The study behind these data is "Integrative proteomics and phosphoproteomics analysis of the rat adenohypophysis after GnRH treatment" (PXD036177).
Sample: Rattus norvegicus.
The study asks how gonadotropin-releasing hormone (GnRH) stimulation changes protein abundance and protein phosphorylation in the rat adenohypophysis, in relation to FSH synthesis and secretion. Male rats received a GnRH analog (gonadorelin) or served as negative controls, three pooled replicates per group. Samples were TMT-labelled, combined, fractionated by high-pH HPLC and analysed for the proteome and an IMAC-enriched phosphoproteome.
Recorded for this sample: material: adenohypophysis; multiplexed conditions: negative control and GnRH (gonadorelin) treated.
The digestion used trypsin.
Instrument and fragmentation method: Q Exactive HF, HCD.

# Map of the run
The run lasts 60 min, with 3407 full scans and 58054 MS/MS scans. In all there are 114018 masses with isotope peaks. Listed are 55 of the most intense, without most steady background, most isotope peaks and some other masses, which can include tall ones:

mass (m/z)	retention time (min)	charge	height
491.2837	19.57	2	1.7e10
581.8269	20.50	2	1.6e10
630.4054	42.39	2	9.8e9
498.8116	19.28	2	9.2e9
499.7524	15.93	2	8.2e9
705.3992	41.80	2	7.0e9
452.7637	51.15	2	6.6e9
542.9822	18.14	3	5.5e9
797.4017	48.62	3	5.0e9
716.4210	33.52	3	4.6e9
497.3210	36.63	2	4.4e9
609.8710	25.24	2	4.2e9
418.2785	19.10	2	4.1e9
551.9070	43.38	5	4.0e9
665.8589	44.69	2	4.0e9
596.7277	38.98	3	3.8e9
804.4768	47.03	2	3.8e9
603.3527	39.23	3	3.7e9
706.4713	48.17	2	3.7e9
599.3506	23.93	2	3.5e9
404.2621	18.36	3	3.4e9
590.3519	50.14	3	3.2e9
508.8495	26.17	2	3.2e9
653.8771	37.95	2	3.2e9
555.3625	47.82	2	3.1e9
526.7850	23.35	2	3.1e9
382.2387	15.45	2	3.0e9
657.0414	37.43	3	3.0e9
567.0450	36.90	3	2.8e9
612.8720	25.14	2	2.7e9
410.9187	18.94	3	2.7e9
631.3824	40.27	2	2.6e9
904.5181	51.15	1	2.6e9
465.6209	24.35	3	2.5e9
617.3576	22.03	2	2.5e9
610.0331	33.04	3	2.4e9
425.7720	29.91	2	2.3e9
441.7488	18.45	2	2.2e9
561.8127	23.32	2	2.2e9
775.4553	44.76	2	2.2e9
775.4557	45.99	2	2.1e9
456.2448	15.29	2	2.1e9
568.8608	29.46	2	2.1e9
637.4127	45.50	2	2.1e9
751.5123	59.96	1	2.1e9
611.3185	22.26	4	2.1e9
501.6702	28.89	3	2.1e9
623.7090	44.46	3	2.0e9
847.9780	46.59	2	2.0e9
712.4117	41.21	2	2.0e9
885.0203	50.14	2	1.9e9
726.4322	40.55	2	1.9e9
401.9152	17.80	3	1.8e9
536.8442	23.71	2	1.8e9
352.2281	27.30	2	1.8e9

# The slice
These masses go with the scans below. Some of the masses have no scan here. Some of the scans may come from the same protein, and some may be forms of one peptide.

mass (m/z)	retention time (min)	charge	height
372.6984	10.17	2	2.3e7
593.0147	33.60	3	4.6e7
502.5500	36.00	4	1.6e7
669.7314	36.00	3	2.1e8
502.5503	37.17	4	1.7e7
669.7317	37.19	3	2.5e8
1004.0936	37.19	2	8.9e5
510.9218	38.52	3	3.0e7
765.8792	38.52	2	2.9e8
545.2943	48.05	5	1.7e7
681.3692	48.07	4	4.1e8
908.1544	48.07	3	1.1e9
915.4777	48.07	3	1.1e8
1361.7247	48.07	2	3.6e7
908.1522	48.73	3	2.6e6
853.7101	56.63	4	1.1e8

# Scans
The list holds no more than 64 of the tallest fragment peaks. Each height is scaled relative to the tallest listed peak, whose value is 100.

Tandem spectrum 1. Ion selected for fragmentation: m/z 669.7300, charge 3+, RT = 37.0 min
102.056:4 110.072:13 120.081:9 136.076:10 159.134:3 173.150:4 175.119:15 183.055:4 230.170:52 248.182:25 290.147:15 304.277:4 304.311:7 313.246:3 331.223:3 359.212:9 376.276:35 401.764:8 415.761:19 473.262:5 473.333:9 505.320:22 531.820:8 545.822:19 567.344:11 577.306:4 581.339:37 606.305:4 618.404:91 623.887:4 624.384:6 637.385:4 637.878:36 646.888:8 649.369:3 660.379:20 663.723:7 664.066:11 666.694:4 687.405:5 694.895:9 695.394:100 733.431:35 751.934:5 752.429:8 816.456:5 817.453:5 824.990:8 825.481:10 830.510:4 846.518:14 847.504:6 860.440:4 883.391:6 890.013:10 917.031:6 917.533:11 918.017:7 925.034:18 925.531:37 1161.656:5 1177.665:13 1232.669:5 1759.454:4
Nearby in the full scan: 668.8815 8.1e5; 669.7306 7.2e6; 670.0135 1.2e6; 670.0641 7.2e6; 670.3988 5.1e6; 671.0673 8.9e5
Peak labels: 376.276 = y1 +K(tmt), 505.320 = y2 +E, 618.404 = y3 +L, 733.431 = y4 +N(deam), 846.518 = y5 +L, 1177.665 = y8 +PYA, 824.990 = y10^2 +NK(tmt), 359.212 = b1 +(tmt)-E, 473.262 = b2 +N, 830.510 = b3 +K(tmt), 415.761 = b3^2, 545.822 = b5^2 +PY, 1161.656 = b6 +A, 581.339 = b6^2, 637.878 = b7^2 +L, 695.394 = b8^2 +N(deam), 751.934 = b9^2 +L, 816.456 = b10^2 +E, 331.223 = a1, 663.723 = precursor-H2O^3, 102.056 = imm(E), 136.076 = imm(Y), 230.170 = whole tag, 752.429 = b9^2 isotope
Interpretation: (tmt)-ENK(tmt)PYALN(deam)LEK(tmt) (0.99)
Protein: Secretogranin-2 (Scg2, P10362)

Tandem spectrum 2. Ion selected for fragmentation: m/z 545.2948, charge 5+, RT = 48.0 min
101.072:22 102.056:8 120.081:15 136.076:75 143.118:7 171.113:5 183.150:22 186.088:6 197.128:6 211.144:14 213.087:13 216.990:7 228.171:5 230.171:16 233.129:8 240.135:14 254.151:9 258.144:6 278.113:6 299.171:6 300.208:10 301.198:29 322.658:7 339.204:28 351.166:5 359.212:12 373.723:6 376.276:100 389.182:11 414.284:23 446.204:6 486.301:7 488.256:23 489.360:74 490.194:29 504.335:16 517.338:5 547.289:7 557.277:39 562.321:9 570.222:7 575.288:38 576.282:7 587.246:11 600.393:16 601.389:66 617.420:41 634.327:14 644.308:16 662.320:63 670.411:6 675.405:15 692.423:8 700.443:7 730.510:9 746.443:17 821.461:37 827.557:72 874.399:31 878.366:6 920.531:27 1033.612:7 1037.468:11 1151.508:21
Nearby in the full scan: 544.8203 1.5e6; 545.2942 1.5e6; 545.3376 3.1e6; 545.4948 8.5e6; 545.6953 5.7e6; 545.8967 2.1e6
Peak labels: 376.276 = y1 +K(tmt), 489.360 = y2 +L, 617.420 = y3 +Q, 730.510 = y4 +L, 827.557 = y5 +P, 414.284 = y5^2, 359.212 = b1 +(tmt)-E, 488.256 = b2 +E, 575.288 = b3 +S, 662.320 = b4 +S, 874.399 = b6 +PD, 1037.468 = b7 +Y, 1151.508 = b8 +N, 600.393 = y3-NH3, 557.277 = b3-H2O, 644.308 = b4-H2O, 547.289 = a3, 634.327 = a4, 143.118 = internal GI-CO, 171.113 = internal GI, 183.150 = internal PL-CO, 186.088 = internal QG, 197.128 = internal VP, 211.144 = internal PL, 213.087 = internal PD, 240.135 = internal GIS-H2O, 258.144 = internal GIS, 278.113 = internal YN, 299.171 = internal QGI, 339.204 = internal PLQ, 389.182 = internal PYQ, 446.204 = internal PYQG, 490.194 = internal PDYN, 587.246 = internal PDYNP, 101.072 = imm(Q), 102.056 = imm(E), 136.076 = imm(Y), 230.171 = whole tag
Interpretation: (tmt)-EESSPDYNPYQGISVPLQLK(tmt) (0.99)
Protein: Secretogranin-2 (Scg2, P10362)

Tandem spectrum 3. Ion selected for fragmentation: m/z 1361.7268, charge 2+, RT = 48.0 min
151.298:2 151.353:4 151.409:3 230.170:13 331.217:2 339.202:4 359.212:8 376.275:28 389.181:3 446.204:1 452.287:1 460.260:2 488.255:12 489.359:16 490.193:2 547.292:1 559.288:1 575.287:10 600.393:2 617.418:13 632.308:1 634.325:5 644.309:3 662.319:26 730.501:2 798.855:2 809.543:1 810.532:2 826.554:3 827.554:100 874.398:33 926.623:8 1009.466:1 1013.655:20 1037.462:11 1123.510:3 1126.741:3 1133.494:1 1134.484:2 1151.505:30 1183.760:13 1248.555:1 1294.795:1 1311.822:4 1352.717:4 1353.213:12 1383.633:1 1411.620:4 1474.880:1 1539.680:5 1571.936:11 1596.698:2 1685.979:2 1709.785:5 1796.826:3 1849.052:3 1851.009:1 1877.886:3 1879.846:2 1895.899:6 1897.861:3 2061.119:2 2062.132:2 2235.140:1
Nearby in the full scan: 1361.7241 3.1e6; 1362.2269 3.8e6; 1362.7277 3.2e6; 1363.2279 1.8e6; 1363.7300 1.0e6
Same neutral mass as scan 2, at another charge and at about the same time. The peaks in common include scan 2's b6, b7, b8, y1, y2, y3, y4 and y5.
Peak labels: 376.275 = y1 +K(tmt), 489.359 = y2 +L, 617.418 = y3 +Q, 730.501 = y4 +L, 827.554 = y5 +P, 926.623 = y6 +V, 1013.655 = y7 +S, 1126.741 = y8 +I, 1183.760 = y9 +G, 1311.822 = y10 +Q, 1474.880 = y11 +Y, 1571.936 = y12 +P, 1685.979 = y13 +N, 1849.052 = y14 +Y, 2061.119 = y16 +PD, 359.212 = b1 +(tmt)-E, 488.255 = b2 +E, 575.287 = b3 +S, 662.319 = b4 +S, 874.398 = b6 +PD, 1037.462 = b7 +Y, 1151.505 = b8 +N, 1248.555 = b9 +P, 1411.620 = b10 +Y, 1539.680 = b11 +Q, 1596.698 = b12 +G, 1709.785 = b13 +I, 1796.826 = b14 +S, 1895.899 = b15 +V, 600.393 = y3-NH3, 810.532 = y5-NH3, 1294.795 = y10-NH3, 644.309 = b4-H2O, 1133.494 = b8-H2O, 1134.484 = b8-NH3, 1877.886 = b15-H2O, 331.217 = a1, 460.260 = a2, 547.292 = a3, 634.325 = a4, 1009.466 = a7, 1123.510 = a8, 1383.633 = a10, 1352.717 = precursor-H2O^2, 1353.213 = precursor-NH3^2, 339.202 = internal PLQ, 389.181 = internal PYQ, 446.204 = internal PYQG, 452.287 = internal PLQL, 490.193 = internal PDYN, 559.288 = internal PYQGI, 230.170 = whole tag, 2062.132 = y16 isotope
Interpretation: (tmt)-EESSPDYNPYQGISVPLQLK(tmt) (0.99)
Protein: Secretogranin-2 (Scg2, P10362)

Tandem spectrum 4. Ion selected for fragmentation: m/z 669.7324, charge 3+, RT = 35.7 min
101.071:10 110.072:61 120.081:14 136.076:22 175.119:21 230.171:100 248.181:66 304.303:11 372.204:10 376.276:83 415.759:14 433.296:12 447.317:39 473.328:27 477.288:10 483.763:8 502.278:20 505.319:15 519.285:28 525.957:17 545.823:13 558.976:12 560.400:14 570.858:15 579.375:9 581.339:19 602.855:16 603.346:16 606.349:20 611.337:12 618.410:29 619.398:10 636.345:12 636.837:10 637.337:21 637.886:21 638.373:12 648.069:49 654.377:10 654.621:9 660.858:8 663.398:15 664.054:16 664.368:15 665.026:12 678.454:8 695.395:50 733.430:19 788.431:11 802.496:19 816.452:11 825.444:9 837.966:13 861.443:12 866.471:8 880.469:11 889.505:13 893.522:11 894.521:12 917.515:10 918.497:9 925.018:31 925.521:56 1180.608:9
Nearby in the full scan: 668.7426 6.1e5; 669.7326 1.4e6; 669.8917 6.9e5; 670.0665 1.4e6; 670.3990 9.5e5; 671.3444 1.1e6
The same precursor as scan 1. Recurring here: scan 1's b6^2, b7^2, b8^2, b10^2, y1, y2, y3 and y4.
Peak labels: 376.276 = y1 +K(tmt), 505.319 = y2 +E, 618.410 = y3 +L, 733.430 = y4 +N(deam), 415.759 = b3^2 +(tmt)-ENK(tmt), 545.823 = b5^2 +PY, 581.339 = b6^2 +A, 637.886 = b7^2 +L, 695.395 = b8^2 +N(deam), 816.452 = b10^2 +LE, 664.054 = precursor-NH3^3, 136.076 = imm(Y), 230.171 = whole tag
Interpretation: (tmt)-ENK(tmt)PYALN(deam)LEK(tmt) (0.99)
Protein: Secretogranin-2 (Scg2, P10362)

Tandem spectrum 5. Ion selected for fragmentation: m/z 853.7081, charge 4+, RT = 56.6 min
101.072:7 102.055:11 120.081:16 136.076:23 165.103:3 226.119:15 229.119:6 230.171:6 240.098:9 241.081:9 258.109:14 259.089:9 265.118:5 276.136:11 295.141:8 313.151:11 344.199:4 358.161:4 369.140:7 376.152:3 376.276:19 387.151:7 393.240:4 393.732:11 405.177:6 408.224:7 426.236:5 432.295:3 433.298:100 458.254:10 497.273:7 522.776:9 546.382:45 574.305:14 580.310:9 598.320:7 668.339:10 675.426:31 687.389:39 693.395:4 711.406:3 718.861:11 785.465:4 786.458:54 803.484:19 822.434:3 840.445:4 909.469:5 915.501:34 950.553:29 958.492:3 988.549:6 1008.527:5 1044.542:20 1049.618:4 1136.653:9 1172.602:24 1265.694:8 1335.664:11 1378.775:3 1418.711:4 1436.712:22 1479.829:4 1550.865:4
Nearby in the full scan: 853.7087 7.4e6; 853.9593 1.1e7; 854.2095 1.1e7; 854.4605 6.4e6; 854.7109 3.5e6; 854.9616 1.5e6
Peak labels: 376.276 = y1 +K(tmt), 433.298 = y2 +G, 546.382 = y3 +L, 675.426 = y4 +E, 803.484 = y5 +Q, 950.553 = y6 +F, 1049.618 = y7 +V, 1136.653 = y8 +S, 1265.694 = y9 +E, 1378.775 = y10 +L, 1479.829 = y11 +T, 1550.865 = y12 +A, 988.549 = y16^2, 574.305 = b3 +(tmt)-TNE, 687.389 = b4 +I, 786.458 = b5 +V, 915.501 = b6 +E, 1044.542 = b7 +E, 1172.602 = b8 +Q, 1335.664 = b9 +Y, 1436.712 = b10 +T, 785.465 = y5-H2O, 393.240 = y5-H2O^2, 393.732 = y5-NH3^2, 1418.711 = b10-H2O, 226.119 = internal PQ, 229.119 = internal VE, 240.098 = internal EQ-H2O, 258.109 = internal EQ, 265.118 = internal YT, 276.136 = internal FQ, 295.141 = internal PQS-H2O, 313.151 = internal PQS, 358.161 = internal VEE, 369.140 = internal EEQ-H2O, 387.151 = internal EEQ, 405.177 = internal FQE, 426.236 = internal PQSL, 497.273 = internal PQSLA, 598.320 = internal PQSLAT, 101.072 = imm(Q), 102.055 = imm(E), 120.081 = imm(F), 136.076 = imm(Y), 230.171 = whole tag
Interpretation: (tmt)-TNEIVEEQYTPQSLATLESVFQELGK(tmt) (0.99)
Protein: Secretogranin-2 (Scg2, P10362)

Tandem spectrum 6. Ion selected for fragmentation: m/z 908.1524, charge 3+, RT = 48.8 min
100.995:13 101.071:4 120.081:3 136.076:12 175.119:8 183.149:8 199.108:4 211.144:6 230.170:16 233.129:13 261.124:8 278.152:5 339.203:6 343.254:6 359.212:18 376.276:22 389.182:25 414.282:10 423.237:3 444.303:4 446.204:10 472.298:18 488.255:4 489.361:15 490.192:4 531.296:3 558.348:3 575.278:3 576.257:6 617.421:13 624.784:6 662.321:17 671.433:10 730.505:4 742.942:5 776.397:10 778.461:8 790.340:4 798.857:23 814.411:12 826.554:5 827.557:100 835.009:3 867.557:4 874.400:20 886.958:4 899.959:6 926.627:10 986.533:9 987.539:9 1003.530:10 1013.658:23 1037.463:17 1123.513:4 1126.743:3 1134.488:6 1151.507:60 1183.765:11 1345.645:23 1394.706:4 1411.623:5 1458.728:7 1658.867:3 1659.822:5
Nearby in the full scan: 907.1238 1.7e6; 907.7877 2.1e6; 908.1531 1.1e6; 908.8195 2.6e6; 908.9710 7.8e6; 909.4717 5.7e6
The same neutral mass as scan 2, at another charge. The peaks in common include that scan's b7, b8, y1, y2, y3, y4, y5 and y5^2.
Peak labels: 376.276 = y1 +K(tmt), 489.361 = y2 +L, 617.421 = y3 +Q, 730.505 = y4 +L, 827.557 = y5 +P, 414.282 = y5^2, 926.627 = y6 +V, 1013.658 = y7 +S, 1126.743 = y8 +I, 1183.765 = y9 +G, 359.212 = b1 +(tmt)-E, 488.255 = b2 +E, 662.321 = b4 +SS, 874.400 = b6 +PD, 1037.463 = b7 +Y, 1151.507 = b8 +N, 1411.623 = b10 +PY, 1134.488 = b8-NH3, 1123.513 = a8, 183.149 = internal PL-CO, 211.144 = internal PL, 233.129 = internal PY-CO, 261.124 = internal PY, 339.203 = internal PLQ, 389.182 = internal PYQ, 446.204 = internal PYQG, 490.192 = internal PDYN, 101.071 = imm(Q), 136.076 = imm(Y), 230.170 = whole tag
Interpretation: (tmt)-EESSPDYNPYQGISVPLQLK(tmt) (0.99)
Protein: Secretogranin-2 (Scg2, P10362)
Likely interfering peptide: (tmt)-ELPTAFDYVEFTR (2+, m/z 908.97): 175.119 = y1, 423.237 = y3, 472.298 = b2, 814.411 = y6, 1003.530 = b7, 1345.645 = y11, 1394.706 = b10, 1458.728 = y12

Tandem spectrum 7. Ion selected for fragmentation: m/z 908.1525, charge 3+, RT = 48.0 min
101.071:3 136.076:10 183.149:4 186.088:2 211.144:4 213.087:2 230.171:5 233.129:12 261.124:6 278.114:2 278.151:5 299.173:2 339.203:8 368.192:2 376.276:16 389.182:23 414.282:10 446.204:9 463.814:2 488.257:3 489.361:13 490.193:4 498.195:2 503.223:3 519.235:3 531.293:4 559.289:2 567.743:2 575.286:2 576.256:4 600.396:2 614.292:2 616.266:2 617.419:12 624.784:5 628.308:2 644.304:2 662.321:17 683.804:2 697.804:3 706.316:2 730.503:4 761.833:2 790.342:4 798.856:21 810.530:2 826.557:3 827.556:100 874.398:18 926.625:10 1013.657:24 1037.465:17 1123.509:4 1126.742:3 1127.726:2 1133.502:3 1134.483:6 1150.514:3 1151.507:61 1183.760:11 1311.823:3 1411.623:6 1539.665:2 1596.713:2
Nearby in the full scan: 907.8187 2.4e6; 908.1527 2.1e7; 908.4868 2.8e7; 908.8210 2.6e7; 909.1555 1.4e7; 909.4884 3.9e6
Same precursor as scan 6. Shared peaks include scan 6's y3, y4, y5, y5^2, y6, y7, y8 and y9.
Peak labels: 376.276 = y1 +K(tmt), 489.361 = y2 +L, 617.419 = y3 +Q, 730.503 = y4 +L, 827.556 = y5 +P, 414.282 = y5^2, 926.625 = y6 +V, 463.814 = y6^2, 1013.657 = y7 +S, 1126.742 = y8 +I, 1183.760 = y9 +G, 1311.823 = y10 +Q, 488.257 = b2 +(tmt)-EE, 575.286 = b3 +S, 662.321 = b4 +S, 874.398 = b6 +PD, 1037.465 = b7 +Y, 1151.507 = b8 +N, 1411.623 = b10 +PY, 1596.713 = b12 +QG, 600.396 = y3-NH3, 810.530 = y5-NH3, 644.304 = b4-H2O, 1133.502 = b8-H2O, 1134.483 = b8-NH3, 1123.509 = a8, 183.149 = internal PL-CO, 186.088 = internal QG, 211.144 = internal PL, 213.087 = internal PD, 233.129 = internal PY-CO, 261.124 = internal PY, 278.114 = internal YN, 299.173 = internal QGI, 339.203 = internal PLQ, 389.182 = internal PYQ, 446.204 = internal PYQG, 490.193 = internal PDYN, 503.223 = internal NPYQ, 559.289 = internal PYQGI, 101.071 = imm(Q), 136.076 = imm(Y), 230.171 = whole tag
Interpretation: (tmt)-EESSPDYNPYQGISVPLQLK(tmt) (0.99)
Protein: Secretogranin-2 (Scg2, P10362)

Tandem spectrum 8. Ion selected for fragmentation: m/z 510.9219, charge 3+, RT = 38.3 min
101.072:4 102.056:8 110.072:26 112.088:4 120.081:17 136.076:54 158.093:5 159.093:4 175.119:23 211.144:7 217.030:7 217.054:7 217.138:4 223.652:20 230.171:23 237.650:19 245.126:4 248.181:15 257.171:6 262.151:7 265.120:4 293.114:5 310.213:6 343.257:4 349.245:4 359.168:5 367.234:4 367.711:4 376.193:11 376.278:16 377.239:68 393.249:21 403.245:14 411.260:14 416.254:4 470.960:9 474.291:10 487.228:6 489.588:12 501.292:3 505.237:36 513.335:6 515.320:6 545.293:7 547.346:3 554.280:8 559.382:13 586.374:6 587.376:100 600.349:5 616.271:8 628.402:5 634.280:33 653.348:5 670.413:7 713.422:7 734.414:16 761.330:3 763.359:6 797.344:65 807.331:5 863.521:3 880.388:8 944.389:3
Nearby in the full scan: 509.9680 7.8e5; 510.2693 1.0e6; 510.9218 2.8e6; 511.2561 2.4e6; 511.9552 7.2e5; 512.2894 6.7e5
Peak labels: 175.119 = y1 +R, 262.151 = y2 +S, 376.193 = y3 +N, 505.237 = y4 +E, 634.280 = y5 +E, 797.344 = y6 +Y, 377.239 = b1 +(tmt)-F, 474.291 = b2 +P, 587.376 = b3 +L, 734.414 = b4 +M(ox), 158.093 = y1-NH3, 245.126 = y2-NH3, 359.168 = y3-NH3, 487.228 = y4-H2O, 616.271 = y5-H2O, 670.413 = b4-CH4SO, 349.245 = a1, 559.382 = a3, 489.588 = precursor-CH4SO^3, 211.144 = internal PL, 265.120 = internal YE-CO, 293.114 = internal YE, 102.056 = imm(E), 112.088 = imm(R-NH3), 120.081 = imm(F), 136.076 = imm(Y), 230.171 = whole tag
Interpretation: (tmt)-FPLM(ox)YEENSR (0.99)
Protein: Secretogranin-2 (Scg2, P10362)

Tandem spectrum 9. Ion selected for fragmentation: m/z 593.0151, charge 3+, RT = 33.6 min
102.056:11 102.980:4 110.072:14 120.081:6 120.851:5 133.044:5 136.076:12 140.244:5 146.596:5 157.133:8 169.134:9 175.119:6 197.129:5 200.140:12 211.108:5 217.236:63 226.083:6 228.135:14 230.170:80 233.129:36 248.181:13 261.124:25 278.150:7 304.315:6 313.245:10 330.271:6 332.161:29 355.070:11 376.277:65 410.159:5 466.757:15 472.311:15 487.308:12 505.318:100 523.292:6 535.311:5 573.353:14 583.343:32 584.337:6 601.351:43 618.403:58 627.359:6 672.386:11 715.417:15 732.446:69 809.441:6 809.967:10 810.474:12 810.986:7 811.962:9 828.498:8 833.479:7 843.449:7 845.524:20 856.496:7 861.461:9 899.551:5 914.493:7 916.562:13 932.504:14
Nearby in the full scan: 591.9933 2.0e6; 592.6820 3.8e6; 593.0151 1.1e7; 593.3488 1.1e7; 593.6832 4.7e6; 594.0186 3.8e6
Compared with scan 1, this peptide measures about 230.14 Da lighter. Recurring here: scan 1's y1, y2 and y3.
Peak labels: 376.277 = y1 +K(tmt), 505.318 = y2 +E, 618.403 = y3 +L, 732.446 = y4 +N, 845.524 = y5 +L, 916.562 = y6 +A, 601.351 = b3 +ENK(tmt), 861.461 = b5 +PY, 932.504 = b6 +A, 466.757 = b6^2, 523.292 = b7^2 +L, 487.308 = y2-H2O, 715.417 = y4-NH3, 828.498 = y5-NH3, 899.551 = y6-NH3, 226.083 = b2-H2O, 583.343 = b3-H2O, 843.449 = b5-H2O, 914.493 = b6-H2O, 102.056 = a1, 573.353 = a3, 200.140 = internal LN-CO, 228.135 = internal LN, 233.129 = internal PY-CO, 261.124 = internal PY, 332.161 = internal PYA, 472.311 = internal NK(tmt), 136.076 = imm(Y), 230.170 = whole tag
Interpretation: ENK(tmt)PYALNLEK(tmt) (0.99)
Protein: Secretogranin-2 (Scg2, P10362)

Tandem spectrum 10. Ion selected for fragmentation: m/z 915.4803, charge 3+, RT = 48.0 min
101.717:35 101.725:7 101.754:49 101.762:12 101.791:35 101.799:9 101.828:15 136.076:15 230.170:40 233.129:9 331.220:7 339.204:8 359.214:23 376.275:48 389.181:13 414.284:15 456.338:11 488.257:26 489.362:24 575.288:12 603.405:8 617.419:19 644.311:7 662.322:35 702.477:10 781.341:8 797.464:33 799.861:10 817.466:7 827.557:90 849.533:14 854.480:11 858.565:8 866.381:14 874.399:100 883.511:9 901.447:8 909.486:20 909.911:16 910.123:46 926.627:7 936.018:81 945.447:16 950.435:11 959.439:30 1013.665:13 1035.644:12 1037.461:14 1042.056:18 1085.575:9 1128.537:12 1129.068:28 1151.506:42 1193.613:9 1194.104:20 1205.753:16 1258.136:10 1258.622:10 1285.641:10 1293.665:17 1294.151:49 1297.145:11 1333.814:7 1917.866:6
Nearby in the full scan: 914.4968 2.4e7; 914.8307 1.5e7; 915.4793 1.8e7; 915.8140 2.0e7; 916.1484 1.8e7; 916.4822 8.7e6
Peak labels: no assignments
Interpretation: no peptide assigned

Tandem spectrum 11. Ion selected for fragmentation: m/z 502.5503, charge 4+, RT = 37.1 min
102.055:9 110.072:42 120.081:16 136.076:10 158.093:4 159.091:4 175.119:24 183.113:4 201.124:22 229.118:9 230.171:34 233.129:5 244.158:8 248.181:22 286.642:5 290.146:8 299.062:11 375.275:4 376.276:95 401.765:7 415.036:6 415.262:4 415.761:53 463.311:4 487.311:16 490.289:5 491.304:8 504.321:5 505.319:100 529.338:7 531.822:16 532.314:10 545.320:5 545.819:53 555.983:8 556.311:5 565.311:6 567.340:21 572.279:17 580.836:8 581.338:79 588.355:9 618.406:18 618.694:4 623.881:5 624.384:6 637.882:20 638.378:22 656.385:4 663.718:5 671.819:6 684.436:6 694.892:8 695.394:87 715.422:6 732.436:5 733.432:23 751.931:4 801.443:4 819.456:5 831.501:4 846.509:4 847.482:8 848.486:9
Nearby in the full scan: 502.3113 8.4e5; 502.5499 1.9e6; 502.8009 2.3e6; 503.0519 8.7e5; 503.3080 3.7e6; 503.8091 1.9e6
Same neutral mass as scan 4, in a different charge state. Shared peaks include scan 4's b5^2, b6^2, b7^2, b8^2, y1, y2, y3 and y4.
Peak labels: 376.276 = y1 +K(tmt), 505.319 = y2 +E, 618.406 = y3 +L, 733.432 = y4 +N(deam), 846.509 = y5 +L, 415.761 = b3^2 +(tmt)-ENK(tmt), 545.819 = b5^2 +PY, 581.338 = b6^2 +A, 637.882 = b7^2 +L, 695.394 = b8^2 +N(deam), 751.931 = b9^2 +L, 487.311 = y2-H2O, 244.158 = y2-H2O^2, 715.422 = y4-H2O, 201.124 = internal LN(deam)-CO, 229.118 = internal LN(deam), 102.055 = imm(E), 136.076 = imm(Y), 230.171 = whole tag, 638.378 = b7^2 isotope
Interpretation: (tmt)-ENK(tmt)PYALN(deam)LEK(tmt) (0.99)
Protein: Secretogranin-2 (Scg2, P10362)

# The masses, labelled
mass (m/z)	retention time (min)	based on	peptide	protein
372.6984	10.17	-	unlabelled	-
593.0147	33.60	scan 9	ENK(tmt)PYALNLEK(tmt)	Scg2
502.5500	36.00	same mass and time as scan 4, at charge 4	(tmt)-ENK(tmt)PYALN(deam)LEK(tmt)	Scg2
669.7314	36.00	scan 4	(tmt)-ENK(tmt)PYALN(deam)LEK(tmt)	Scg2
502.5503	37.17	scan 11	(tmt)-ENK(tmt)PYALN(deam)LEK(tmt)	Scg2
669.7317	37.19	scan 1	(tmt)-ENK(tmt)PYALN(deam)LEK(tmt)	Scg2
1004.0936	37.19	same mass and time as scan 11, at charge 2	(tmt)-ENK(tmt)PYALN(deam)LEK(tmt)	Scg2
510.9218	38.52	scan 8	(tmt)-FPLM(ox)YEENSR	Scg2
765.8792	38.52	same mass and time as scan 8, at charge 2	(tmt)-FPLM(ox)YEENSR	Scg2
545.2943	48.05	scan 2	(tmt)-EESSPDYNPYQGISVPLQLK(tmt)	Scg2
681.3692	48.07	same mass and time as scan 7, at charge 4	(tmt)-EESSPDYNPYQGISVPLQLK(tmt)	Scg2
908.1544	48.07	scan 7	(tmt)-EESSPDYNPYQGISVPLQLK(tmt)	Scg2
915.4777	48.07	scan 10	unlabelled	-
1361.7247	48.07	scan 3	(tmt)-EESSPDYNPYQGISVPLQLK(tmt)	Scg2
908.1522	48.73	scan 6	(tmt)-EESSPDYNPYQGISVPLQLK(tmt)	Scg2
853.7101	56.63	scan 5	(tmt)-TNEIVEEQYTPQSLATLESVFQELGK(tmt)	Scg2

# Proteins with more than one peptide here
- Scans 1, 2, 3, 4, 5, 6, 7, 8, 9 and 11: 4 peptides of Secretogranin-2 (Scg2, P10362). These scans cover residues 72-91, 133-143, 168-177 and 184-209 of its 619 residues.